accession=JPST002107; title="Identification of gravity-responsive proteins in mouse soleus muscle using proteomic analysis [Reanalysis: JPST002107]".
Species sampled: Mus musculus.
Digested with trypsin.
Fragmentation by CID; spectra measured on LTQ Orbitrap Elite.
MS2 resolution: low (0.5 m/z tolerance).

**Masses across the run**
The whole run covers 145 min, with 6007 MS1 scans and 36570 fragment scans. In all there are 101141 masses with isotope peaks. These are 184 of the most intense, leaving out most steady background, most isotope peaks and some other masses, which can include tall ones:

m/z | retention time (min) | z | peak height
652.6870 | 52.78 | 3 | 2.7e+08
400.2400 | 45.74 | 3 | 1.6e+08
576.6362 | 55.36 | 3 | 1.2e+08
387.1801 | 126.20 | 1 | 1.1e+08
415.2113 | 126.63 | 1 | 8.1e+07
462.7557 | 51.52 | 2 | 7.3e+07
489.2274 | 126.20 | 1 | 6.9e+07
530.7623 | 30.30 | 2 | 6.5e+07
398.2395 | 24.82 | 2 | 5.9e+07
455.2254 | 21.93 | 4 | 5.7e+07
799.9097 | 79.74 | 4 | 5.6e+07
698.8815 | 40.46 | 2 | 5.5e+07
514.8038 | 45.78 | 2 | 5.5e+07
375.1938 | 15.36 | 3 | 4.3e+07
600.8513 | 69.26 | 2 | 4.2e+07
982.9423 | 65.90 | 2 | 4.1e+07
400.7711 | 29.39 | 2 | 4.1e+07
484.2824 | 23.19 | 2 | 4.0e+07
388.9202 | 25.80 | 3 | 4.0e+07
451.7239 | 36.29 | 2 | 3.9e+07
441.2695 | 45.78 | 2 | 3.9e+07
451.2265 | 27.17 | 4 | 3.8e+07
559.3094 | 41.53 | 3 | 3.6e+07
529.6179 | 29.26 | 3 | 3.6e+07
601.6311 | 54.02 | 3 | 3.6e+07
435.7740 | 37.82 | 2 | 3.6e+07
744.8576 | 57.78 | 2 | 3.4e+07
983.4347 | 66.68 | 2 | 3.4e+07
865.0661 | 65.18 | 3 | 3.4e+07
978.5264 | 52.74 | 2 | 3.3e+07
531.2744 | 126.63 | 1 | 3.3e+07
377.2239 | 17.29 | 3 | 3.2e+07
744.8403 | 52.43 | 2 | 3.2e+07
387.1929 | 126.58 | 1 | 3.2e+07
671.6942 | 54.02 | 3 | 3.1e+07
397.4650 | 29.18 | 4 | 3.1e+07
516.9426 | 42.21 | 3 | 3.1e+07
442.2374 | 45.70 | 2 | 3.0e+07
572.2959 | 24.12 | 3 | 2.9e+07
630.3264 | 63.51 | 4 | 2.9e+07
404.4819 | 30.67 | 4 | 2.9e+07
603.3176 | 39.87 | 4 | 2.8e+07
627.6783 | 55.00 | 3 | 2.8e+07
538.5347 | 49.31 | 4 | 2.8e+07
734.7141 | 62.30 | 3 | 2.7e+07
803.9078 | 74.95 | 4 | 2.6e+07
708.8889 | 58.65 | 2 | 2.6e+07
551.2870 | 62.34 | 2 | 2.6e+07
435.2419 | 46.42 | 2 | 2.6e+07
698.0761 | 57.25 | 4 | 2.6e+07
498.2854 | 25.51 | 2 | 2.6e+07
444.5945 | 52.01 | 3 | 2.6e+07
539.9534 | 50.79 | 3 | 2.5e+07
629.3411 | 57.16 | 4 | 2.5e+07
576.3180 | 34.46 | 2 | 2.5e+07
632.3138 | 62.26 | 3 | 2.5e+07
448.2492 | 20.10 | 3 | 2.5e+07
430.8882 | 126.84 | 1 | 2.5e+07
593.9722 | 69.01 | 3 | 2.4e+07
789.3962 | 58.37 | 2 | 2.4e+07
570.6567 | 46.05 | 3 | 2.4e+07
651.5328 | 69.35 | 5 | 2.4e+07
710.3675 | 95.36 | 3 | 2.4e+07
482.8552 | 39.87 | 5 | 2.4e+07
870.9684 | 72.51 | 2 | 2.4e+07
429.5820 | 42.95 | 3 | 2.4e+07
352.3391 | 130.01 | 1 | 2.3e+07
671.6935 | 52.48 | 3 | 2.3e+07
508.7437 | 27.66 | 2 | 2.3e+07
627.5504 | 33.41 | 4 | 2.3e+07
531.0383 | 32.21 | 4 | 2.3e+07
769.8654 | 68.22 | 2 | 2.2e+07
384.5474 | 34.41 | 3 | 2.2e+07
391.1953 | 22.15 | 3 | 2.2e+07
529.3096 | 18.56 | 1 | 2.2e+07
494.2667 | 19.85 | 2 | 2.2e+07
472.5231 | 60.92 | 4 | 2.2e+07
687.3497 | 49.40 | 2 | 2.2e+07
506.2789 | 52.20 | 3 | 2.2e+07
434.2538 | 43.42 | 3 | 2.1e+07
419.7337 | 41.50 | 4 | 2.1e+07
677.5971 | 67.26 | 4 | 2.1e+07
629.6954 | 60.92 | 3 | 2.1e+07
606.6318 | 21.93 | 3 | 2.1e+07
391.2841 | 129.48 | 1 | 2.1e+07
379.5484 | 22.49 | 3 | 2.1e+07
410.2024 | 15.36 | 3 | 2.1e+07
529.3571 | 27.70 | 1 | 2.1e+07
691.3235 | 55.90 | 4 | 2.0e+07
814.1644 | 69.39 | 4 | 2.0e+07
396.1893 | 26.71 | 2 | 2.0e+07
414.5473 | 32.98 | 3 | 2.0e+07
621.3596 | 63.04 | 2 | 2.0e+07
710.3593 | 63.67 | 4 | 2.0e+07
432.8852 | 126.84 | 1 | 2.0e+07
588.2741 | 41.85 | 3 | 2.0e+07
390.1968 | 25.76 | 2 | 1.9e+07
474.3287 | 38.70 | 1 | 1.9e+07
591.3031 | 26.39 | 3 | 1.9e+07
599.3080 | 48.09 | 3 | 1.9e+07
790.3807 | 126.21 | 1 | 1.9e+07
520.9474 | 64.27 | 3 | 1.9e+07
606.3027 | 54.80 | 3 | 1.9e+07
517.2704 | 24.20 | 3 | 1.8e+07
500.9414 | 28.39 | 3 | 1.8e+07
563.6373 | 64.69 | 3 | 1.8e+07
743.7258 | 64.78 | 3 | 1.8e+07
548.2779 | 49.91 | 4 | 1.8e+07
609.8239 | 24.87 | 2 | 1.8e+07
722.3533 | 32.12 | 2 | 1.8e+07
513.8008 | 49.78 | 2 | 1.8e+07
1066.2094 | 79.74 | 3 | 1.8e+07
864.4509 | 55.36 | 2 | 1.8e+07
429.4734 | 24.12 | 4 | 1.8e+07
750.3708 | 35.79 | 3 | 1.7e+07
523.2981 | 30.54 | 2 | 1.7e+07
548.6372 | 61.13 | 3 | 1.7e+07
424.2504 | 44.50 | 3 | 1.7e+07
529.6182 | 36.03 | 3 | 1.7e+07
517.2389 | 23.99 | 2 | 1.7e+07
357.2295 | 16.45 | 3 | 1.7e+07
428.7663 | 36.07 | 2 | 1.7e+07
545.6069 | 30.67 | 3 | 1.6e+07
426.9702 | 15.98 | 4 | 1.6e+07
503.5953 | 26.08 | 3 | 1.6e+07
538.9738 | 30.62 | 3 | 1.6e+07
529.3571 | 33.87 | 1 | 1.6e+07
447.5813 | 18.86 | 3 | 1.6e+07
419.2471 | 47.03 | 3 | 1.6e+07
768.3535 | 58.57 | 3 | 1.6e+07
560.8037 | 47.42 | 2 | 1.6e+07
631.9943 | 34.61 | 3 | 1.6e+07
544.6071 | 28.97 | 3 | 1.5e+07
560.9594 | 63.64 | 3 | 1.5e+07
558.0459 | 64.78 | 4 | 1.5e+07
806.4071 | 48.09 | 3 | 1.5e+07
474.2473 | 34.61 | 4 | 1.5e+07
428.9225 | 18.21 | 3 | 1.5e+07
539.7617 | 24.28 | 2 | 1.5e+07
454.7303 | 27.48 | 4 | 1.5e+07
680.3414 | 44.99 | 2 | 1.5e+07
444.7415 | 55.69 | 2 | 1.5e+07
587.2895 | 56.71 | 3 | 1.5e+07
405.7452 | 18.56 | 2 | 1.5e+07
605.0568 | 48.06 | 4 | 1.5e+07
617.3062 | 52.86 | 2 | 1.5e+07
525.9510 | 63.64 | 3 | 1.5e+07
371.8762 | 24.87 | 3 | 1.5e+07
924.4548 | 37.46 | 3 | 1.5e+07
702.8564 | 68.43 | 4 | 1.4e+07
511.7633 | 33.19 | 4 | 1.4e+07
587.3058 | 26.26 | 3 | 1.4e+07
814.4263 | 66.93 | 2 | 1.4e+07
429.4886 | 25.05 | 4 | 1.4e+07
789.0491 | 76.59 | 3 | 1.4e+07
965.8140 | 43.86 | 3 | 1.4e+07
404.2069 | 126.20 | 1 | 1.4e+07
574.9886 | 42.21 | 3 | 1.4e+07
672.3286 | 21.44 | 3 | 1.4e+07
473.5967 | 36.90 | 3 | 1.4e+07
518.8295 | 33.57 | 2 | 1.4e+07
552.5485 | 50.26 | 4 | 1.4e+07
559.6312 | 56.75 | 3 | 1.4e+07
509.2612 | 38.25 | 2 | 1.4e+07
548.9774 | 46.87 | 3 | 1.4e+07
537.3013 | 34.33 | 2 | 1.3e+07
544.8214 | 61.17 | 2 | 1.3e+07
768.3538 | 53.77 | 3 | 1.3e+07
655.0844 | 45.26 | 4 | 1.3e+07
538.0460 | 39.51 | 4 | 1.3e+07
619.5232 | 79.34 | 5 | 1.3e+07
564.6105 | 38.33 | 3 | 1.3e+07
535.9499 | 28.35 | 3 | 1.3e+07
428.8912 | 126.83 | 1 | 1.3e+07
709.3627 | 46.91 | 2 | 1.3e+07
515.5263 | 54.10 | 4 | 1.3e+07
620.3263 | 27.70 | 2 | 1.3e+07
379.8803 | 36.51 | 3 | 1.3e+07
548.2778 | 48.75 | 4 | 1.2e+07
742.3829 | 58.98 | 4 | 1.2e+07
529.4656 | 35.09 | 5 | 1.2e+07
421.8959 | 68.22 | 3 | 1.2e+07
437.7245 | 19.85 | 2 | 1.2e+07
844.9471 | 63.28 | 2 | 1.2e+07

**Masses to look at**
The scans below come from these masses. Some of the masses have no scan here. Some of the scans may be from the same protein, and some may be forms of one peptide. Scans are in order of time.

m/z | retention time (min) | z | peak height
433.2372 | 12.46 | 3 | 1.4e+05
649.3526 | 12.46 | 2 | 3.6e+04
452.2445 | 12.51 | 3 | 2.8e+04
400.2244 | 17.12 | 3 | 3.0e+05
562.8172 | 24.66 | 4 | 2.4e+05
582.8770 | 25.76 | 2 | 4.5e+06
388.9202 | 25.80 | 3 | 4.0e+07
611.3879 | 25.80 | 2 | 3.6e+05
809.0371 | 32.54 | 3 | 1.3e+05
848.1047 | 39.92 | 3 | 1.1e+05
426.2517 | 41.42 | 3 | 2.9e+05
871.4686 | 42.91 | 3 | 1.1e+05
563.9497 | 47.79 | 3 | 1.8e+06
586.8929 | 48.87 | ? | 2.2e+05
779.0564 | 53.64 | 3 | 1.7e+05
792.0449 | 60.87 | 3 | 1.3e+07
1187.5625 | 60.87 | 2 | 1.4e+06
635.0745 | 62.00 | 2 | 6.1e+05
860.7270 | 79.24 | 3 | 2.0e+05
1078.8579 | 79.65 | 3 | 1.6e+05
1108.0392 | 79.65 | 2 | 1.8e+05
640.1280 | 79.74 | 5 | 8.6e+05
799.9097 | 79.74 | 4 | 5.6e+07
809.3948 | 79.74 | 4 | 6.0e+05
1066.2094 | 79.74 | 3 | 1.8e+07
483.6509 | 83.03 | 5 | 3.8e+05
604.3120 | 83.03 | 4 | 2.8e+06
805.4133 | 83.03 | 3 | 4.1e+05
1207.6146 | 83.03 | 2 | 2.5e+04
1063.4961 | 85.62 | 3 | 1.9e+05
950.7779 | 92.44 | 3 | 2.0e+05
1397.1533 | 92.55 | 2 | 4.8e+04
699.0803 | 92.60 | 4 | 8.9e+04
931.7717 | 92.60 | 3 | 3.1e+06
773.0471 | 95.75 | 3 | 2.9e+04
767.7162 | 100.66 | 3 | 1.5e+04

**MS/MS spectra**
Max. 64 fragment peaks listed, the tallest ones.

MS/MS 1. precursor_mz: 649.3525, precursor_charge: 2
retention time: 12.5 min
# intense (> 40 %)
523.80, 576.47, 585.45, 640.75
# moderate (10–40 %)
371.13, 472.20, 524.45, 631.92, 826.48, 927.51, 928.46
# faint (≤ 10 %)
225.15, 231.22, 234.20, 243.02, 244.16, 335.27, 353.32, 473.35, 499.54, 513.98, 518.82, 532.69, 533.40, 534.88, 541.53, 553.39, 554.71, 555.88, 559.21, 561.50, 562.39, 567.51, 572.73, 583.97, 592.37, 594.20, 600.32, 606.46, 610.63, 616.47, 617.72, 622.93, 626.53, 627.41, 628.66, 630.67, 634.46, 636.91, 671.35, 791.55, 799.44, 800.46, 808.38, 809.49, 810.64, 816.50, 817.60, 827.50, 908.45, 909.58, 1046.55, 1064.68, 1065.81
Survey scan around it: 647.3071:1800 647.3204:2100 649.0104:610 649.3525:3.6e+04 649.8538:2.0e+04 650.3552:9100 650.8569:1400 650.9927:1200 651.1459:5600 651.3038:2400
Shortlist:
1) SRIDQAQKHSK (near certain)
Annotation: 234.20 -> y2 | 244.16 -> b2 | 371.13 -> y3 | 472.20 -> b4 | 473.35 -> b4 M+1 | 523.80 -> b9-H2O²⁺ | 567.51 -> b10-H2O²⁺ | 576.47 -> b10²⁺ | 600.32 -> b5 | 640.75 -> parent-H2O²⁺ | 671.35 -> b6 | 799.44 -> b7 | 800.46 -> b7 M+1 | 808.38 -> y7-H2O | 809.49 -> y7-NH3 | 810.64 -> y7-NH3 M+1 | 826.48 -> y7 | 827.50 -> y7 M+1 | 927.51 -> b8 | 928.46 -> b8 M+1 | 1046.55 -> b9-H2O | 1064.68 -> b9

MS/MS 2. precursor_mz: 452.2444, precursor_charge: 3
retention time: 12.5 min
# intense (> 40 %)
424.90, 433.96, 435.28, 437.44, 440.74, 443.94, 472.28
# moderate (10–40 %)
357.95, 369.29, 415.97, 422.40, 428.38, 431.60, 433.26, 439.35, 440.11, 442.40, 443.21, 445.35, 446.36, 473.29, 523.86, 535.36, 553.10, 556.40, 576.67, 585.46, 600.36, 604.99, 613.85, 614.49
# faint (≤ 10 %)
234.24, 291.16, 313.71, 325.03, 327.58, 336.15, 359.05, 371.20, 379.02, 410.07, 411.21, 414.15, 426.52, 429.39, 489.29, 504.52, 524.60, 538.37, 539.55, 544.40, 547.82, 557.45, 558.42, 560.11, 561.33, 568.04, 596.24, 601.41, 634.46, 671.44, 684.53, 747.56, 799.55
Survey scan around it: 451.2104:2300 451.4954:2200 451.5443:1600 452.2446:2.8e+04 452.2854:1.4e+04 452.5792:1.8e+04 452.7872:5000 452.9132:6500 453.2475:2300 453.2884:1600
Shortlist:
1) SRIDQAQKH(cam)SK (toss-up)
2) SRIDQAQK(cam)HSK (long shot)
Localization is not certain.
Annotation (first sequence): 234.24 -> y2 | 336.15 -> b6²⁺ | 428.38 -> y3 | 442.40 -> y7²⁺ | 472.28 -> b4 | 473.29 -> b4 M+1 | 538.37 -> y4-H2O | 556.40 -> y4 or y9²⁺ | 561.33 -> b9²⁺ | 600.36 -> b5 | 601.41 -> b5 M+1 | 604.99 -> b10²⁺ | 634.46 -> y10²⁺ | 671.44 -> b6 | 684.53 -> y5 | 799.55 -> b7

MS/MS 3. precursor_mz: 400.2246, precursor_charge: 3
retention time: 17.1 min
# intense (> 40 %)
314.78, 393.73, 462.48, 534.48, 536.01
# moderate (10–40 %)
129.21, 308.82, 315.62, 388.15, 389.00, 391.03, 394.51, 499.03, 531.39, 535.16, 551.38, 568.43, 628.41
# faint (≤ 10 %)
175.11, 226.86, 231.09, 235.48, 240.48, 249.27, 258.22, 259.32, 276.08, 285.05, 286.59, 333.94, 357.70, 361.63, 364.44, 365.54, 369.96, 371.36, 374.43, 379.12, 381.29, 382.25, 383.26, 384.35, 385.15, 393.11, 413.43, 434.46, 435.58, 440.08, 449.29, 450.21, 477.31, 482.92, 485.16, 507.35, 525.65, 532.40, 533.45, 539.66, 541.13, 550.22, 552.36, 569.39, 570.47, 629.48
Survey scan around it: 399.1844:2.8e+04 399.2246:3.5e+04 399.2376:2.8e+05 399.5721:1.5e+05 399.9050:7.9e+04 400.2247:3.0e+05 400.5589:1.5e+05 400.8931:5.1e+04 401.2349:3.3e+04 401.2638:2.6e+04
Shortlist:
1) KFHPRPNFR (likely)
2) QLSTLSRHEK (long shot)
The evidence is split between these peptides.
Annotation (first sequence): 175.11 -> y1 | 276.08 -> b2 | 308.82 -> y7³⁺ | 382.25 -> b6²⁺ | 393.73 -> y6²⁺ | 462.48 -> y7²⁺ | 536.01 -> y8²⁺

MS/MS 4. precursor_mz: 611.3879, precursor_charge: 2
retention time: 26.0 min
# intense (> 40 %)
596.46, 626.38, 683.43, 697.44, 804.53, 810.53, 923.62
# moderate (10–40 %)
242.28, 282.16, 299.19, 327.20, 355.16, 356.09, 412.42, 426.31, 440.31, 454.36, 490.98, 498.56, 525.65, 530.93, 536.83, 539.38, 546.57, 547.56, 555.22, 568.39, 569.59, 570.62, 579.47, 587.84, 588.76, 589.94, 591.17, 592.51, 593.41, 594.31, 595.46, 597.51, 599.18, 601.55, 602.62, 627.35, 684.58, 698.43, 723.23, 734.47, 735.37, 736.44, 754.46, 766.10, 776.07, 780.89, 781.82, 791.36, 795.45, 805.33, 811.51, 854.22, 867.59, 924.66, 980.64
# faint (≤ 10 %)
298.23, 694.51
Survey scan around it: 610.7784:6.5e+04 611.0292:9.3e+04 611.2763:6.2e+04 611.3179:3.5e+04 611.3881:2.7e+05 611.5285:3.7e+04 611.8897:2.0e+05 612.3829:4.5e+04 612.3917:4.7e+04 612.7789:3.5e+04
Shortlist: none found

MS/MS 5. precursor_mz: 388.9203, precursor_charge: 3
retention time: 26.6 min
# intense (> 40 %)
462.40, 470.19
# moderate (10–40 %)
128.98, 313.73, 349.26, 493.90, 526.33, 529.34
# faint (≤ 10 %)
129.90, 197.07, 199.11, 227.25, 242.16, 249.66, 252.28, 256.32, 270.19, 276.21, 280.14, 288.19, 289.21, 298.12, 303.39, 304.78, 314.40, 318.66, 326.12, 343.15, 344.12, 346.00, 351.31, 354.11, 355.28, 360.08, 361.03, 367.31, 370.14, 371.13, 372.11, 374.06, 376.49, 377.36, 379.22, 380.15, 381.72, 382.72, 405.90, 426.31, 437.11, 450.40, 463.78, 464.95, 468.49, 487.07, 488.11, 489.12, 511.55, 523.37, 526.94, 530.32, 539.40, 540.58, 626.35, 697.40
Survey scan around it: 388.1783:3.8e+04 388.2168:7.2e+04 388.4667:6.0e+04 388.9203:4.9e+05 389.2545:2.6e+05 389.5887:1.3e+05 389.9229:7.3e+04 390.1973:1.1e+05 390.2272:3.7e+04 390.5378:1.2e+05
Shortlist:
1) IKIIAPPERK (near certain)
Annotation: 128.98 -> y1-H2O | 242.16 -> b2 | 313.73 -> y5²⁺ | 349.26 -> y6²⁺ | 351.31 -> y9³⁺ | 367.31 -> b7²⁺ | 405.90 -> y7²⁺ | 462.40 -> y8²⁺ | 526.33 -> y9²⁺ | 529.34 -> y4 | 530.32 -> y4 M+1 | 539.40 -> b5 | 540.58 -> b5 M+1 | 626.35 -> y5 | 697.40 -> y6

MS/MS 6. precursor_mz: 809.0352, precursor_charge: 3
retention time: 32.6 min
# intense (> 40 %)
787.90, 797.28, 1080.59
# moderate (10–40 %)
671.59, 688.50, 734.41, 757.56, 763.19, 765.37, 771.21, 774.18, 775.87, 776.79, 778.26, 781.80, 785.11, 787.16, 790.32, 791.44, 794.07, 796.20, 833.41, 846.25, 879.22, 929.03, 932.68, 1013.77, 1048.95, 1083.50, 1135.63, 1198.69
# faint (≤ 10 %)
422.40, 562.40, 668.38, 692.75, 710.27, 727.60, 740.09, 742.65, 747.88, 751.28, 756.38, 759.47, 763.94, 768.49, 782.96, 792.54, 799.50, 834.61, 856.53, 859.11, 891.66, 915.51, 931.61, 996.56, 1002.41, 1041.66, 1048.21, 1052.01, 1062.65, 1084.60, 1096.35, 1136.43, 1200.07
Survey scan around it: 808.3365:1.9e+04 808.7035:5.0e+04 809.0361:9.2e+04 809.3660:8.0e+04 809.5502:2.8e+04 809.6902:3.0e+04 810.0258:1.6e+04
Shortlist:
1) HQGVM(ox)VGMGQK(cm)DSYVGDEAQSK (likely)
Annotation: 422.40 -> b4 | 562.40 -> y5 | 668.38 -> b6 | 692.75 -> y12²⁺ | 734.41 -> y7 | 747.88 -> y13-H2O²⁺ | 787.90 -> b14-H2O²⁺ | 797.28 -> b14²⁺ | 833.41 -> y8 | 834.61 -> y8 M+1 | 846.25 -> b15²⁺ | 856.53 -> b8 | 929.03 -> y17²⁺ | 932.68 -> b17²⁺ | 996.56 -> y9 | 1002.41 -> y18²⁺ | 1052.01 -> y19²⁺ | 1080.59 -> y20²⁺ | 1083.50 -> y10 | 1084.60 -> y10 M+1 | 1096.35 -> b20²⁺ | 1198.69 -> y11

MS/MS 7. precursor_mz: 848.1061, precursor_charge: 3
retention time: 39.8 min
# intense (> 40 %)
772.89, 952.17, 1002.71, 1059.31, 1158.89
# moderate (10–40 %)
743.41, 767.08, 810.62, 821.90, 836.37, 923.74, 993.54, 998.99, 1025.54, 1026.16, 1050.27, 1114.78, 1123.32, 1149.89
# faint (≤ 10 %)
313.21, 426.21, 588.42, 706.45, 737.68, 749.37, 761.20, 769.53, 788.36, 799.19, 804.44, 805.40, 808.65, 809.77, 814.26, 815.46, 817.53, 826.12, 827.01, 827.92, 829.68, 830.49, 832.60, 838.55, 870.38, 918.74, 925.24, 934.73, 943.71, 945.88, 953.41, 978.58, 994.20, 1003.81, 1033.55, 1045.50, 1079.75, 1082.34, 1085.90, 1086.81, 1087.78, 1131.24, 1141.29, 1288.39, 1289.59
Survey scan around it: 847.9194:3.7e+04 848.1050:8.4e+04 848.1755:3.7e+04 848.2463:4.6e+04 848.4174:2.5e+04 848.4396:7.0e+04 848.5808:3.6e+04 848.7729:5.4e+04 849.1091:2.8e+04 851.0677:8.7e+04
Shortlist:
1) ILAQITGTEHLTESEN(deam)DNTKKAK (long shot)
2) ILAQITGTEHLTESENDN(deam)TKKAK (long shot)
Localization is not certain.
Annotation (first sequence): 426.21 -> b4 | 749.37 -> y20³⁺ | 772.89 -> y21³⁺ | 804.44 -> y7 | 808.65 -> y14²⁺ | 810.62 -> y22³⁺ | 923.74 -> y16²⁺ | 952.17 -> y17²⁺ | 993.54 -> y18-H2O²⁺ | 1002.71 -> y18²⁺ | 1026.16 -> b19-H2O²⁺ | 1050.27 -> y19-H2O²⁺ | 1059.31 -> y19²⁺ | 1123.32 -> y20²⁺ | 1158.89 -> y21²⁺

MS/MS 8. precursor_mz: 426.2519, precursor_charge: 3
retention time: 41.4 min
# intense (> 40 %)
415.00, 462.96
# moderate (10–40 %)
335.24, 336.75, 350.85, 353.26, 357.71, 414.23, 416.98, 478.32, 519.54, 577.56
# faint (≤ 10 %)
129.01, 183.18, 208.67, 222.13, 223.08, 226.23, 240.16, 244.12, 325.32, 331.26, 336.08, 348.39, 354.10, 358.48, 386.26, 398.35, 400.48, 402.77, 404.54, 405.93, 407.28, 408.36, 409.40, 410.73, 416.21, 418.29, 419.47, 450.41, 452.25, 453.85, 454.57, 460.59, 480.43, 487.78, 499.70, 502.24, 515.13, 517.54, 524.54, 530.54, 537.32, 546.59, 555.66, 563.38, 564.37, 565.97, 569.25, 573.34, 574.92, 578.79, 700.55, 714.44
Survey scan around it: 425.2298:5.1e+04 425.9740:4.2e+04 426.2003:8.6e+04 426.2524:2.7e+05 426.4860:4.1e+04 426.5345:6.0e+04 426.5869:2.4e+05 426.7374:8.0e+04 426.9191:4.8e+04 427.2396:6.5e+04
Shortlist:
1) (pyro)-EKIPLHVFSPK (likely)
Annotation: 222.13 -> b2-H2O | 240.16 -> b2 | 244.12 -> y2 | 331.26 -> y3 | 335.24 -> b3-H2O | 350.85 -> b6²⁺ | 353.26 -> b3 | 354.10 -> b3 M+1 | 357.71 -> y6²⁺ | 400.48 -> b7²⁺ | 414.23 -> y7²⁺ | 450.41 -> b4 | 462.96 -> y8²⁺ | 478.32 -> y4 | 519.54 -> y9²⁺ | 563.38 -> b5 | 564.37 -> b5 M+1 | 714.44 -> y6

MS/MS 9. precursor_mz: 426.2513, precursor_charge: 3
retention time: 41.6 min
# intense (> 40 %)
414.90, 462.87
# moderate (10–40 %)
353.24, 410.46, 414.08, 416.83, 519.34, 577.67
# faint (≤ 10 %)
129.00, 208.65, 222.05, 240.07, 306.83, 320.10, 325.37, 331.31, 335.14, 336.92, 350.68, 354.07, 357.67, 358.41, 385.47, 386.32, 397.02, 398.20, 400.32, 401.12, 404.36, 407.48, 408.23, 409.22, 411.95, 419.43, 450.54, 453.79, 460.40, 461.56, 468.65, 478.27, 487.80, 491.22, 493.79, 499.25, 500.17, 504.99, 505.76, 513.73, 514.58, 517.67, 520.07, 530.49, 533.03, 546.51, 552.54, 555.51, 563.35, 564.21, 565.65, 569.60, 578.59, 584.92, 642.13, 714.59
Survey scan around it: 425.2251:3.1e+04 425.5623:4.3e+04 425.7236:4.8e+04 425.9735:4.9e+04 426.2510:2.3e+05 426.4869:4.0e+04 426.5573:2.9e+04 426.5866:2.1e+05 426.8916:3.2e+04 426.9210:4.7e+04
Shortlist:
1) (pyro)-EKIPLHVFSPK (likely)
Annotation: 240.07 -> b2 | 331.31 -> y3 | 350.68 -> b6²⁺ | 353.24 -> b3 | 354.07 -> b3 M+1 | 357.67 -> y6²⁺ | 414.08 -> y7²⁺ | 462.87 -> y8²⁺ | 478.27 -> y4 | 519.34 -> y9²⁺ | 563.35 -> b5

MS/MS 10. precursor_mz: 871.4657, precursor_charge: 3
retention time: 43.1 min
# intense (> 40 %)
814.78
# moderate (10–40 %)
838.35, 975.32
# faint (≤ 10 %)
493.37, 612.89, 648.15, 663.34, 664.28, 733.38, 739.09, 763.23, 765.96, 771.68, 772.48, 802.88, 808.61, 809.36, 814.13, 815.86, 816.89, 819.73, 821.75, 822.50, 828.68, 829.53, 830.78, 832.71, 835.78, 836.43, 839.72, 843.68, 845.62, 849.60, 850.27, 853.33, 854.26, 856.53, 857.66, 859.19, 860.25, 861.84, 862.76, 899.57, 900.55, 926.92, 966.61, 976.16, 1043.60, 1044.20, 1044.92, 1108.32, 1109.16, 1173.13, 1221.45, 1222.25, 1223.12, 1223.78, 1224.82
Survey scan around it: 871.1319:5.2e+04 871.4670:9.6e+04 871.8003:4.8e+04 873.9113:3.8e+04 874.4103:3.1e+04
Shortlist:
1) VAPEEHPTLLTEAPLNPK(cm)ANREK (toss-up)
2) VAPEEHPTLLTEAPLNPKANREK(cm) (long shot)
Localization is not certain.
Annotation (first sequence): 663.34 -> b6 | 664.28 -> b6 M+1 | 814.78 -> y21³⁺ | 838.35 -> y22³⁺ | 856.53 -> b16²⁺ | 975.32 -> y17²⁺ | 1044.20 -> y18²⁺

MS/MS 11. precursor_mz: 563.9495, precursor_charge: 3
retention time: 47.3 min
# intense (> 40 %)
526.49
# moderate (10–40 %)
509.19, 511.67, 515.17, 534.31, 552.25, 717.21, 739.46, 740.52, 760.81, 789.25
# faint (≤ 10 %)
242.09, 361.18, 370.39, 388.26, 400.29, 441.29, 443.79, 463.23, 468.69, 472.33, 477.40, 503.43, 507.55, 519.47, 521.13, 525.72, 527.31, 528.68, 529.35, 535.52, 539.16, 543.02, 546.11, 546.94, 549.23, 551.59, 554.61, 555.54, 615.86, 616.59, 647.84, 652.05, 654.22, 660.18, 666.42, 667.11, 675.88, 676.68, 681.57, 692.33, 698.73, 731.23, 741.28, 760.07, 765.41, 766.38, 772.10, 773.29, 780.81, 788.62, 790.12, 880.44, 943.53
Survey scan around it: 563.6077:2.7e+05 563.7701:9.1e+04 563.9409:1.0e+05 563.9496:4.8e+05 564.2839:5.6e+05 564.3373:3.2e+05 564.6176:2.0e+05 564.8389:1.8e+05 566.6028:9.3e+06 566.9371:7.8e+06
Shortlist:
1) IPEGEK(cam)VDFDDIQK (long shot)
2) IPEGE(cam)KVDFDDIQK (long shot)
3) IPEGEKVD(cam)FDDIQK (long shot)
Localization is not certain.
Annotation (first sequence): 388.26 -> y3 | 526.49 -> y13³⁺ or b5 | 675.88 -> y11²⁺ | 765.41 -> y6 | 789.25 -> y13²⁺ | 880.44 -> y7

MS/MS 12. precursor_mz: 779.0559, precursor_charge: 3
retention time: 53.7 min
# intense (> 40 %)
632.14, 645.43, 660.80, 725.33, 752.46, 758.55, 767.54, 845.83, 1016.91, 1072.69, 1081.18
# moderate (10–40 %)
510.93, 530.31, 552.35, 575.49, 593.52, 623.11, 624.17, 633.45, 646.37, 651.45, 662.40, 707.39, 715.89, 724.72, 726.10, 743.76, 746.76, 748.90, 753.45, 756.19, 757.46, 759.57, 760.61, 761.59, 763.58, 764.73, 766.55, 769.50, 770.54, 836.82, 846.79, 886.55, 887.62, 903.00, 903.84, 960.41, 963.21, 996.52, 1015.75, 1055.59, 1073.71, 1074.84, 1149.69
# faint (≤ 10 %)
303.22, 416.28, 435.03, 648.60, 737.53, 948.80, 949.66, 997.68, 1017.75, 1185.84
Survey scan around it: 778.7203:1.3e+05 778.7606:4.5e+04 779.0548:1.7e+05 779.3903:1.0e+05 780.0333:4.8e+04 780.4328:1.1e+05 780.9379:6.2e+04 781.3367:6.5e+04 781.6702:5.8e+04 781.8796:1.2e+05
Shortlist: not identified

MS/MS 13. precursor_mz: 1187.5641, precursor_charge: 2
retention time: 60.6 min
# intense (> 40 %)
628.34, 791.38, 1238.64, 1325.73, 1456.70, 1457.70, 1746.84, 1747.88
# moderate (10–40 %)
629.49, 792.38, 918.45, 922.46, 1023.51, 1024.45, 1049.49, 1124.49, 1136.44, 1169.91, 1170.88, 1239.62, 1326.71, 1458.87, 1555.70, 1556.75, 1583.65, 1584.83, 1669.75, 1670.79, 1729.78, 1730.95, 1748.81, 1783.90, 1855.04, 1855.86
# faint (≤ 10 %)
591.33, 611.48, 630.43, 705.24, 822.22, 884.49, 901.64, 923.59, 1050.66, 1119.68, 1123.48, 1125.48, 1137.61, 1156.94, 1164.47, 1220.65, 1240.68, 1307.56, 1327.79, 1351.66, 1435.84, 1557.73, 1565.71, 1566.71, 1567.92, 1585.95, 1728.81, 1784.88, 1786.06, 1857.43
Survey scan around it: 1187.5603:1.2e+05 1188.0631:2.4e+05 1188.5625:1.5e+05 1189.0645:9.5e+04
Shortlist:
1) KDLYANNVMSGGTTMYPGIADR (near certain)
Annotation: 591.33 -> b5 | 628.34 -> y6 | 629.49 -> y6 M+1 | 705.24 -> b6 | 791.38 -> y7 | 792.38 -> y7 M+1 | 901.64 -> b8-NH3 | 918.45 -> b8 | 922.46 -> y8 | 923.59 -> y8 M+1 | 1023.51 -> y9 | 1024.45 -> y9 M+1 | 1049.49 -> b9 | 1050.66 -> b9 M+1 | 1119.68 -> b10-NH3 | 1123.48 -> y21²⁺ | 1124.49 -> y10 | 1125.48 -> y10 M+1 | 1136.44 -> b10 | 1137.61 -> b10 M+1 | 1164.47 -> y11-NH3 | 1220.65 -> y12-H2O | 1238.64 -> y12 | 1239.62 -> y12 M+1 | 1307.56 -> y13-H2O | 1325.73 -> y13 | 1326.71 -> y13 M+1 | 1351.66 -> b13 | 1456.70 -> y14 | 1457.70 -> y14 M+1 | 1555.70 -> y15 | 1556.75 -> y15 M+1 | 1565.71 -> b15-H2O | 1566.71 -> b15-NH3 | 1583.65 -> b15 | 1584.83 -> b15 M+1 | 1669.75 -> y16 | 1670.79 -> y16 M+1 | 1728.81 -> b16-H2O | 1729.78 -> b16-NH3 | 1730.95 -> b16-NH3 M+1 | 1746.84 -> b16 | 1747.88 -> b16 M+1 | 1783.90 -> y17 | 1784.88 -> y17 M+1 | 1855.04 -> y18 | 1855.86 -> y18 M+1

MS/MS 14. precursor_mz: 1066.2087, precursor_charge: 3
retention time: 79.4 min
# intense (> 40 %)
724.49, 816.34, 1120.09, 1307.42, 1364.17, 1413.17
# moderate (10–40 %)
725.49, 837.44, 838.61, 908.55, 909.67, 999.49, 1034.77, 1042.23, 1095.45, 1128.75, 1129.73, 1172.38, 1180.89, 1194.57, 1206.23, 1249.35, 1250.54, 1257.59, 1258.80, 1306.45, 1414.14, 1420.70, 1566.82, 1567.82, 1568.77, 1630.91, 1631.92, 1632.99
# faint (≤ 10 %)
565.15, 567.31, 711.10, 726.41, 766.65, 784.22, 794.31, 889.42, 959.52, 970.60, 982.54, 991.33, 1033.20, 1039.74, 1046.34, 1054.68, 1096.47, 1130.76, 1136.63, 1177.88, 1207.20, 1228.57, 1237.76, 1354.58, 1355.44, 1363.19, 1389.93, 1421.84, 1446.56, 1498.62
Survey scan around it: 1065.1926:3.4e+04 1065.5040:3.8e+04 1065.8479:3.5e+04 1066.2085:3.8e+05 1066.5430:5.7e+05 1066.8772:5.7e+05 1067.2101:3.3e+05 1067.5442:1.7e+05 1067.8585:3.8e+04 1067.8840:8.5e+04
Shortlist:
1) TTGIVLDSGDGVTHNVPIYEGYALPHAIMR (near certain)
Annotation: 567.31 -> b6-H2O | 711.10 -> y12²⁺ | 724.49 -> y6 | 725.49 -> y6 M+1 | 784.22 -> b16²⁺ | 837.44 -> y7 | 838.61 -> y7 M+1 | 908.55 -> y8 | 909.67 -> y8 M+1 | 959.52 -> b10 | 970.60 -> b19²⁺ | 991.33 -> y17²⁺ | 1128.75 -> y10 | 1129.73 -> y10 M+1 | 1180.89 -> b23²⁺ | 1249.35 -> y23²⁺ | 1257.59 -> y11 | 1363.19 -> y25²⁺ | 1389.93 -> b27²⁺ | 1413.17 -> y26²⁺ | 1420.70 -> y12 | 1421.84 -> y12 M+1 | 1446.56 -> b28²⁺ | 1566.82 -> b16 | 1567.82 -> b16 M+1 | 1630.91 -> y14 | 1631.92 -> y14 M+1

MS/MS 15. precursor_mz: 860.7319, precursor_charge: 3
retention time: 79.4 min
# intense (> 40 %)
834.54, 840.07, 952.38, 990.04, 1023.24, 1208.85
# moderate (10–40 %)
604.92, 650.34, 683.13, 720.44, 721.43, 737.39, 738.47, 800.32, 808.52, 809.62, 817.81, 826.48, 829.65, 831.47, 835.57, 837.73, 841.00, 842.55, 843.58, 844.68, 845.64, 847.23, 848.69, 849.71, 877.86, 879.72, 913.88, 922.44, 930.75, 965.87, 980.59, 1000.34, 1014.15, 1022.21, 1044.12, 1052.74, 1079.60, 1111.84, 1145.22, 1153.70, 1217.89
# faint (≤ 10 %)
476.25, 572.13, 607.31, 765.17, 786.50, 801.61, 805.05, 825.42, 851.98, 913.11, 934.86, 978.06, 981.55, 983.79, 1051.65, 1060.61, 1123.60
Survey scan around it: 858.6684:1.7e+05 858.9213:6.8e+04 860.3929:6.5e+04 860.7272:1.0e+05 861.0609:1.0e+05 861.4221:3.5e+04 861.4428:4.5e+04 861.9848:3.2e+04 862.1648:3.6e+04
Shortlist: not identified

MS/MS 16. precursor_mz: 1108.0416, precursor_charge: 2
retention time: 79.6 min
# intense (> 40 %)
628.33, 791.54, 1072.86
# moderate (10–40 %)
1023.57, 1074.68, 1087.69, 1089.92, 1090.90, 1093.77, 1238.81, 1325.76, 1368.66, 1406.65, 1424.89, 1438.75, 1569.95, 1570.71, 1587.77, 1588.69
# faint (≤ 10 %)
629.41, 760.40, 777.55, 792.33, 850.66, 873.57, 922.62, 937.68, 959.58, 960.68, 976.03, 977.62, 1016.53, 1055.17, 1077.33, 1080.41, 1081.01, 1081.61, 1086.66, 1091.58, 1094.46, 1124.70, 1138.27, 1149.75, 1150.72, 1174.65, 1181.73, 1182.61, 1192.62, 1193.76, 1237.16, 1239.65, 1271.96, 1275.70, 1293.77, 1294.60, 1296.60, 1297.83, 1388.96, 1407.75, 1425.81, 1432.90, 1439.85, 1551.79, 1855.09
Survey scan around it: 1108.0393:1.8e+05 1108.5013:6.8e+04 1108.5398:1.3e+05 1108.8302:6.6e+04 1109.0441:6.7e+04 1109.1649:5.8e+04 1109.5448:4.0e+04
Shortlist:
1) DLYANTVLSGGTTMYPGIADR (toss-up)
2) DLYANTVLSGGTTMYPGLADR (toss-up)
I/L variants: identical fragment masses.
Annotation (first sequence): 628.33 -> y6 | 629.41 -> y6 M+1 | 760.40 -> b7-NH3 | 777.55 -> b7 | 791.54 -> y7 | 873.57 -> b8-NH3 | 922.62 -> y8 | 959.58 -> b9-H2O | 977.62 -> b9 | 1016.53 -> b10-H2O | 1023.57 -> y9 | 1074.68 -> b11-NH3 | 1091.58 -> b11 | 1124.70 -> y10 | 1174.65 -> b12-H2O | 1181.73 -> y11 | 1182.61 -> y11 M+1 | 1192.62 -> b12 | 1193.76 -> b12 M+1 | 1238.81 -> y12 | 1239.65 -> y12 M+1 | 1275.70 -> b13-H2O | 1293.77 -> b13 | 1325.76 -> y13 | 1406.65 -> b14-H2O | 1424.89 -> b14 | 1425.81 -> b14 M+1 | 1438.75 -> y14 | 1439.85 -> y14 M+1 | 1569.95 -> b15-H2O | 1587.77 -> b15 | 1588.69 -> b15 M+1 | 1855.09 -> b18

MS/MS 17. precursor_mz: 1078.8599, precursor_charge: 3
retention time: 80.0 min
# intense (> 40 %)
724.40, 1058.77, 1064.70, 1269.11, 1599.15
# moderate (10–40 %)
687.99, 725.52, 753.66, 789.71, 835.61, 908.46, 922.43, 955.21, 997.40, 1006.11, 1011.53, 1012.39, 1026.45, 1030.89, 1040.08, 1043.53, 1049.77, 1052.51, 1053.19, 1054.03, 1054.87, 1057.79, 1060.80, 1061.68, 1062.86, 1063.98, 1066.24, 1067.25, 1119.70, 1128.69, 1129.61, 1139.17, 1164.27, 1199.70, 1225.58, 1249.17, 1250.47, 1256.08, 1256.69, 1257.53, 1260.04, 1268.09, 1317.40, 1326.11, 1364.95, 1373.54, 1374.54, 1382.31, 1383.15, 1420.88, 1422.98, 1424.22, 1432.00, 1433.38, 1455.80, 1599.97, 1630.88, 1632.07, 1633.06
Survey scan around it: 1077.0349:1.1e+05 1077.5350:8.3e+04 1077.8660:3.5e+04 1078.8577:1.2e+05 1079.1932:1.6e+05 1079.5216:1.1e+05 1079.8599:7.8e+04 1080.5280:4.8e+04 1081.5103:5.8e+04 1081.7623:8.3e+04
Against scan 14, the neutral mass is about 37.95 Da heavier. The peaks in common include scan 14's y6, y8, y10, y14 and y23²⁺. Moved by the same mass, divided by the ion's charge: that scan's b10 to 997.40, b23²⁺ to 1199.70, y25²⁺ to 1382.31, y26²⁺ to 1432.00.
Shortlist:
1) TTGIVLDSGDGVTHNVPIYEGYALPHAIMR with a potassium ion in place of a proton (+37.956 Da) (unlocalised) (very likely)
Annotation: 724.40 -> y6 | 725.52 -> y6 M+1 | 753.66 -> b15²⁺ | 908.46 -> y8 | 997.40 -> b10 | 1026.45 -> a11 | 1119.70 -> y20²⁺ | 1128.69 -> y10 | 1129.61 -> y10 M+1 | 1164.27 -> b22²⁺ | 1199.70 -> b23²⁺ | 1249.17 -> y23²⁺ | 1256.08 -> b24²⁺ | 1382.31 -> y25²⁺ | 1432.00 -> y26²⁺ | 1630.88 -> y14 | 1632.07 -> y14 M+1

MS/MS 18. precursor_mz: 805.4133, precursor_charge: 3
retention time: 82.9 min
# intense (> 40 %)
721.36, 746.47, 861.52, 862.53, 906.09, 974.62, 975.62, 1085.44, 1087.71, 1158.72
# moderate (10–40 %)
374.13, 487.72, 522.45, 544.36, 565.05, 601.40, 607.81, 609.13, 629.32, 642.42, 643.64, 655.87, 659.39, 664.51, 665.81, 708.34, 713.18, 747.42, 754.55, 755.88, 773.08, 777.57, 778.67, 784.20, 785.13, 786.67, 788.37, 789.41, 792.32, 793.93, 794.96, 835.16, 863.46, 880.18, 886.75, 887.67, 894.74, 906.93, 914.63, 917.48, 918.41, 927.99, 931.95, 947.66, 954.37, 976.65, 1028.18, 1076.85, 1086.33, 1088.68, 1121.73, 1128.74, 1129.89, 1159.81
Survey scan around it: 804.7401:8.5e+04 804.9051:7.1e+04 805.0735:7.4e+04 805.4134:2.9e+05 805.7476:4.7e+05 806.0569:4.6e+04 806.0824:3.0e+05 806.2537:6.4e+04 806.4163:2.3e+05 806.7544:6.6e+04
Shortlist:
1) RQNKDLMELQALIDSHFEAR (near certain)
Annotation: 522.45 -> y4 | 544.36 -> y9²⁺ | 565.05 -> b9²⁺ | 642.42 -> b5 | 659.39 -> y5 | 664.51 -> b11²⁺ | 721.36 -> b12²⁺ | 746.47 -> y6 | 747.42 -> y6 M+1 | 777.57 -> b13²⁺ | 835.16 -> b14²⁺ | 861.52 -> y7 | 862.53 -> y7 M+1 | 974.62 -> y8 | 975.62 -> y8 M+1 | 1085.44 -> b18²⁺ | 1087.71 -> y9 | 1088.68 -> y9 M+1 | 1128.74 -> b9 | 1129.89 -> y19²⁺ | 1158.72 -> y10 | 1159.81 -> y10 M+1

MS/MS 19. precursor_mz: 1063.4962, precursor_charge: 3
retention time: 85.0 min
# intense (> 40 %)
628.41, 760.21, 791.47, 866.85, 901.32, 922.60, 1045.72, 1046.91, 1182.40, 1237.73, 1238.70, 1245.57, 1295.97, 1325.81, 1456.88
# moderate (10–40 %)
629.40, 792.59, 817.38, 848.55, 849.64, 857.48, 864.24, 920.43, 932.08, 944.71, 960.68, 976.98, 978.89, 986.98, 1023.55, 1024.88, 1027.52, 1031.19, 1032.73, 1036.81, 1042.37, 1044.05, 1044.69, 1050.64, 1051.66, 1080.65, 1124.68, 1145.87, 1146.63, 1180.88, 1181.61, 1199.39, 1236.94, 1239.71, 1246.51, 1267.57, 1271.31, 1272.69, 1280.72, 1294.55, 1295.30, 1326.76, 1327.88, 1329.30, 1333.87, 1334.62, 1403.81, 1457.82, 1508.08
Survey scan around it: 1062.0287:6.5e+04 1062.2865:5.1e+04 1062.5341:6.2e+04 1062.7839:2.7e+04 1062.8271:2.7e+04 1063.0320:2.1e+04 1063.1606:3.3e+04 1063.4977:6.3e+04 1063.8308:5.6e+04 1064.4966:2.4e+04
Against scan 13, this peptide measures about 814.35 Da heavier. The peaks in common include that scan's y6, y7, y8, y9, y10, y12, y13 and y14.
Shortlist:
1) C(cam)DIDIRK(ac)DLYANNVMSGGTTMYPGIADR (likely)
2) (ac)-C(cam)DIDIRKDLYANNVMSGGTTMYPGIADR (long shot)
Localization is not certain.
Annotation (first sequence): 628.41 -> y6 | 629.40 -> y6 M+1 | 791.47 -> y7 | 792.59 -> y7 M+1 | 817.38 -> b13²⁺ | 866.85 -> b14²⁺ | 922.60 -> y8 | 1023.55 -> y9 | 1124.68 -> y10 | 1181.61 -> y11 | 1238.70 -> y12 | 1239.71 -> y12 M+1 | 1325.81 -> y13 | 1326.76 -> y13 M+1 | 1456.88 -> y14 | 1457.82 -> y14 M+1 | 1508.08 -> b27²⁺

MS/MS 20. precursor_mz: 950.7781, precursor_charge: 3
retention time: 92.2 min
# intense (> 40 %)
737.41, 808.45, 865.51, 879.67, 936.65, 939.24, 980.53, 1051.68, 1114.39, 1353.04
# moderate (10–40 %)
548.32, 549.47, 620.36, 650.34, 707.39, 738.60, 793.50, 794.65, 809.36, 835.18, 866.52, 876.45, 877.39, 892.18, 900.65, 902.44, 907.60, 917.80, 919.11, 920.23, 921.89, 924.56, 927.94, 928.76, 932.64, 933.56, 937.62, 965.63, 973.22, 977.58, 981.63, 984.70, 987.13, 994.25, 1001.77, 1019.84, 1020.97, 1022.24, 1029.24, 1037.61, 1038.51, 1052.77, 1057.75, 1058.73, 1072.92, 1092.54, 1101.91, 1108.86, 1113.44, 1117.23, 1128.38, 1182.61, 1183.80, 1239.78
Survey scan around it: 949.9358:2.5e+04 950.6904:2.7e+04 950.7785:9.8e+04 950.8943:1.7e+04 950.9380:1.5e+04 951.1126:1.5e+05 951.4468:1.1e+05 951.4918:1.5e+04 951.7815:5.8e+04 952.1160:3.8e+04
Shortlist:
1) EKLC(cam)YVALDFE(cam)NEMATAASSSSLEK (long shot)
2) EKLC(cam)YVALDFENE(cam)MATAASSSSLEK (long shot)
Localization is not certain.
Annotation (first sequence): 620.36 -> b10²⁺ | 650.34 -> y6 | 737.41 -> y7 | 738.60 -> y7 M+1 | 793.50 -> b6 | 808.45 -> y8 | 809.36 -> y8 M+1 | 835.18 -> b13²⁺ | 879.67 -> y9 or y16²⁺ | 900.65 -> b14²⁺ | 977.58 -> b8 | 980.53 -> y10 | 981.63 -> y10 M+1 | 994.25 -> y18²⁺ | 1022.24 -> b17²⁺ | 1051.68 -> y11 | 1052.77 -> y11 M+1 | 1057.75 -> b18²⁺ | 1092.54 -> b9 | 1182.61 -> y12 | 1239.78 -> b10 | 1353.04 -> b24²⁺

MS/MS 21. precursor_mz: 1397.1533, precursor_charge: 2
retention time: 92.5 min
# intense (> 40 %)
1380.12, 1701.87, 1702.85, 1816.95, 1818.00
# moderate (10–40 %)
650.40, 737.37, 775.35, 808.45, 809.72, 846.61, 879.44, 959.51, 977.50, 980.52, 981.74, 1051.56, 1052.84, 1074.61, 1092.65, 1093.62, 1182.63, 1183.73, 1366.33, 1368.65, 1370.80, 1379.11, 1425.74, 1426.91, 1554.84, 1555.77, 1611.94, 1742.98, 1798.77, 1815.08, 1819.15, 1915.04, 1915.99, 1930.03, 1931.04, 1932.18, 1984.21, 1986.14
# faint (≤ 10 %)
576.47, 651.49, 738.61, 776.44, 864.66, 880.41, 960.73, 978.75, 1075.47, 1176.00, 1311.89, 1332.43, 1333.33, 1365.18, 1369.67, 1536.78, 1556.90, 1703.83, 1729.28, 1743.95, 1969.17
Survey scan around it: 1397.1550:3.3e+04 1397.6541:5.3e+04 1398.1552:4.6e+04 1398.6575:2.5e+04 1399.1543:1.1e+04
Shortlist:
1) EKLC(cam)YVALDFENEMATAASSSSLEK (near certain)
Annotation: 650.40 -> y6 | 651.49 -> y6 M+1 | 737.37 -> y7 | 775.35 -> b6-H2O | 808.45 -> y8 | 846.61 -> b7-H2O | 864.66 -> b7 | 879.44 -> y9 | 880.41 -> y9 M+1 | 959.51 -> b8-H2O | 977.50 -> b8 | 980.52 -> y10 | 1051.56 -> y11 | 1074.61 -> b9-H2O | 1092.65 -> b9 | 1093.62 -> b9 M+1 | 1182.63 -> y12 | 1183.73 -> y12 M+1 | 1311.89 -> y13 | 1368.65 -> b11 | 1369.67 -> b11 M+1 | 1425.74 -> y14 | 1426.91 -> y14 M+1 | 1536.78 -> y15-H2O | 1554.84 -> y15 | 1555.77 -> y15 M+1 | 1611.94 -> b13 | 1701.87 -> y16 | 1702.85 -> y16 M+1 | 1742.98 -> b14 | 1743.95 -> b14 M+1 | 1798.77 -> y17-H2O | 1816.95 -> y17 | 1818.00 -> y17 M+1 | 1915.04 -> b16 | 1915.99 -> b16 M+1 | 1930.03 -> y18 | 1931.04 -> y18 M+1 | 1969.17 -> b17-NH3 | 1986.14 -> b17

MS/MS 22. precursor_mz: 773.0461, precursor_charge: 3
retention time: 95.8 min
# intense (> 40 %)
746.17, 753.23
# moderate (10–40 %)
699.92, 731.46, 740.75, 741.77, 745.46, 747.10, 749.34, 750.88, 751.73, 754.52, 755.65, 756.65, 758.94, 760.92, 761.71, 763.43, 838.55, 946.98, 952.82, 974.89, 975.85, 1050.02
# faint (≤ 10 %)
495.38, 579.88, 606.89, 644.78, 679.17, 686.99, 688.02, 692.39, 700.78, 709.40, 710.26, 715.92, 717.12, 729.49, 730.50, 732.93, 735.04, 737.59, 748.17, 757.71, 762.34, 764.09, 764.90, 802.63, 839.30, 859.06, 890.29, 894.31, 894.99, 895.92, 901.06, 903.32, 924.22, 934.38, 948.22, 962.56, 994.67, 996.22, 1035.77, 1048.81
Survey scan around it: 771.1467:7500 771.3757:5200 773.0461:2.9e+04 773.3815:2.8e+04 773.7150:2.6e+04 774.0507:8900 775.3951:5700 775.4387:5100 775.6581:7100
Shortlist:
1) (carb)-QNKDLM(ox)ELQALIDSHFEAR (long shot)
2) QNK(carb)DLM(ox)ELQALIDSHFEAR (long shot)
Localization is not certain.
Annotation (first sequence): 579.88 -> y10²⁺ | 746.17 -> y6 | 747.10 -> y6 M+1 | 838.55 -> y14²⁺ | 894.99 -> y15²⁺ | 952.82 -> y16²⁺

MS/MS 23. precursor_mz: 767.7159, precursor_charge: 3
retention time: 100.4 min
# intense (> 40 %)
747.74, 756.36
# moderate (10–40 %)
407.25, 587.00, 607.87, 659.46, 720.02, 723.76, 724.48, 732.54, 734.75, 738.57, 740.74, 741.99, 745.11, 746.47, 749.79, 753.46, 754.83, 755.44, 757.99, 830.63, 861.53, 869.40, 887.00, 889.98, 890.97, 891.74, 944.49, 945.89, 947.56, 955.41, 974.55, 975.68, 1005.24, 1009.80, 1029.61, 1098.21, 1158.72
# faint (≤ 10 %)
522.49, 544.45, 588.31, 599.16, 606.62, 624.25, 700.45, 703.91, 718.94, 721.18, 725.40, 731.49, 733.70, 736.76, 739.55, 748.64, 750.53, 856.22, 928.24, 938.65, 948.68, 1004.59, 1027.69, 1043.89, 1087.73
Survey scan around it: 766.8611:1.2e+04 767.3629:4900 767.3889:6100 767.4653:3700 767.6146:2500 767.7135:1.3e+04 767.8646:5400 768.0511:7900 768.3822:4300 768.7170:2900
Shortlist:
1) (carb)-QNKDLMELQALIDSHFEAR (toss-up)
2) QNK(carb)DLMELQALIDSHFEAR (toss-up)
Localization is not certain.
Annotation (first sequence): 522.49 -> y4 | 544.45 -> y9²⁺ | 607.87 -> b10²⁺ | 659.46 -> y5 | 700.45 -> y12²⁺ | 746.47 -> y6 | 755.44 -> b6-H2O | 756.36 -> b6-NH3 or y13-H2O²⁺ | 830.63 -> y14²⁺ | 861.53 -> y7 | 887.00 -> y15²⁺ | 944.49 -> y16²⁺ | 974.55 -> y8 | 975.68 -> y8 M+1 | 1087.73 -> y9 | 1158.72 -> y10

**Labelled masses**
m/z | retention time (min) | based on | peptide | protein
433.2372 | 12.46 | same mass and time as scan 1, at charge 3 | SRIDQAQKHSK | Tnnt3
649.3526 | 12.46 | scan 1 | SRIDQAQKHSK | Tnnt3
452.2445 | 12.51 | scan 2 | SRIDQAQKH(cam)SK (only a guess) | Tnnt3, if the peptide is right
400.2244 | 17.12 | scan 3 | KFHPRPNFR (uncertain) | -
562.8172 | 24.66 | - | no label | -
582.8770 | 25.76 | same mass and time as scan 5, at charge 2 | IKIIAPPERK | Acta1 (or a close relative)
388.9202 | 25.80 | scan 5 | IKIIAPPERK | Acta1 (or a close relative)
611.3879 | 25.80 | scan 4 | no label | -
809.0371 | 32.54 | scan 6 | HQGVM(ox)VGMGQK(cm)DSYVGDEAQSK (uncertain) | Acta1 (or a close relative), if the peptide is right
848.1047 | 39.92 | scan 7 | ILAQITGTEHLTESEN(deam)DNTKKAK (only a guess) | Pdlim5, if the peptide is right
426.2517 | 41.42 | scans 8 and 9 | (pyro)-EKIPLHVFSPK (uncertain) | Pdlim5, if the peptide is right
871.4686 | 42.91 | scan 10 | VAPEEHPTLLTEAPLNPK(cm)ANREK (uncertain) | Acta1 (or a close relative), if the peptide is right
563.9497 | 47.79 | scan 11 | IPEGEK(cam)VDFDDIQK (only a guess) | Tnnt3, if the peptide is right
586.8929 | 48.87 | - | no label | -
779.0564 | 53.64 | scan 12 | no label | -
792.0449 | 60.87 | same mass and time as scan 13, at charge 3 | KDLYANNVMSGGTTMYPGIADR | Acta1
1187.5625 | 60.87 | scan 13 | KDLYANNVMSGGTTMYPGIADR | Acta1
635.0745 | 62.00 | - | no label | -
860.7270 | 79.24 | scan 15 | no label | -
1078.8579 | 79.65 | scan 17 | TTGIVLDSGDGVTHNVPIYEGYALPHAIMR, carrying a potassium ion in place of a proton (+37.956 Da) at an undetermined site | Acta1 (or a close relative)
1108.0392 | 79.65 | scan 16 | DLYANTVLSGGTTMYPGIADR (I or L uncertain) | Actg1 (or a close relative)
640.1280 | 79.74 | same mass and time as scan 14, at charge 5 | TTGIVLDSGDGVTHNVPIYEGYALPHAIMR | Acta1 (or a close relative)
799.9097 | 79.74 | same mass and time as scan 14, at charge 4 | TTGIVLDSGDGVTHNVPIYEGYALPHAIMR | Acta1 (or a close relative)
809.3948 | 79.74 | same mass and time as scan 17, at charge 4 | TTGIVLDSGDGVTHNVPIYEGYALPHAIMR and a potassium ion in place of a proton (+37.956 Da), position not fixed by the fragments | Acta1 (or a close relative)
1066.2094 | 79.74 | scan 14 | TTGIVLDSGDGVTHNVPIYEGYALPHAIMR | Acta1 (or a close relative)
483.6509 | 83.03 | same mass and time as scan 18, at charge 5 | RQNKDLMELQALIDSHFEAR | Tnnt3
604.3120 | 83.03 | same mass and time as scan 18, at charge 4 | RQNKDLMELQALIDSHFEAR | Tnnt3
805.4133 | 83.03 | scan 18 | RQNKDLMELQALIDSHFEAR | Tnnt3
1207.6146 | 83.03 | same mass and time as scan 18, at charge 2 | RQNKDLMELQALIDSHFEAR | Tnnt3
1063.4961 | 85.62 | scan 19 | C(cam)DIDIRK(ac)DLYANNVMSGGTTMYPGIADR (uncertain) | Acta1, if the peptide is right
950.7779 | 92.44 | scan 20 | EKLC(cam)YVALDFE(cam)NEMATAASSSSLEK (only a guess) | Acta1 (or a close relative), if the peptide is right
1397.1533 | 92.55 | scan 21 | EKLC(cam)YVALDFENEMATAASSSSLEK | Acta1 (or a close relative)
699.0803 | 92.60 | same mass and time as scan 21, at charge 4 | EKLC(cam)YVALDFENEMATAASSSSLEK | Acta1 (or a close relative)
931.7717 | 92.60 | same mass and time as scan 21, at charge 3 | EKLC(cam)YVALDFENEMATAASSSSLEK | Acta1 (or a close relative)
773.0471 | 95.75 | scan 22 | (carb)-QNKDLM(ox)ELQALIDSHFEAR (only a guess) | Tnnt3, if the peptide is right
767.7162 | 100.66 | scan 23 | (carb)-QNKDLMELQALIDSHFEAR (site uncertain) | Tnnt3

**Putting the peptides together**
- Scans 1, 18 and 23: 3 peptides of Troponin T, fast skeletal muscle (Tnnt3, Q9QZ47). These scans cover residues 77-96 and 247-257 of its 272 residues. Scans 2, 11 and 22 may belong here too.
- Scans 5, 13, 14, 17 and 21: 4 peptides of Actin, alpha skeletal muscle (Acta1, P68134). These scans cover residues 150-179, 216-240, 293-314 and 329-338 of its 377 residues. 3 of the peptides could also come from a close relative. Scans 6, 10, 19 and 20 may belong here too.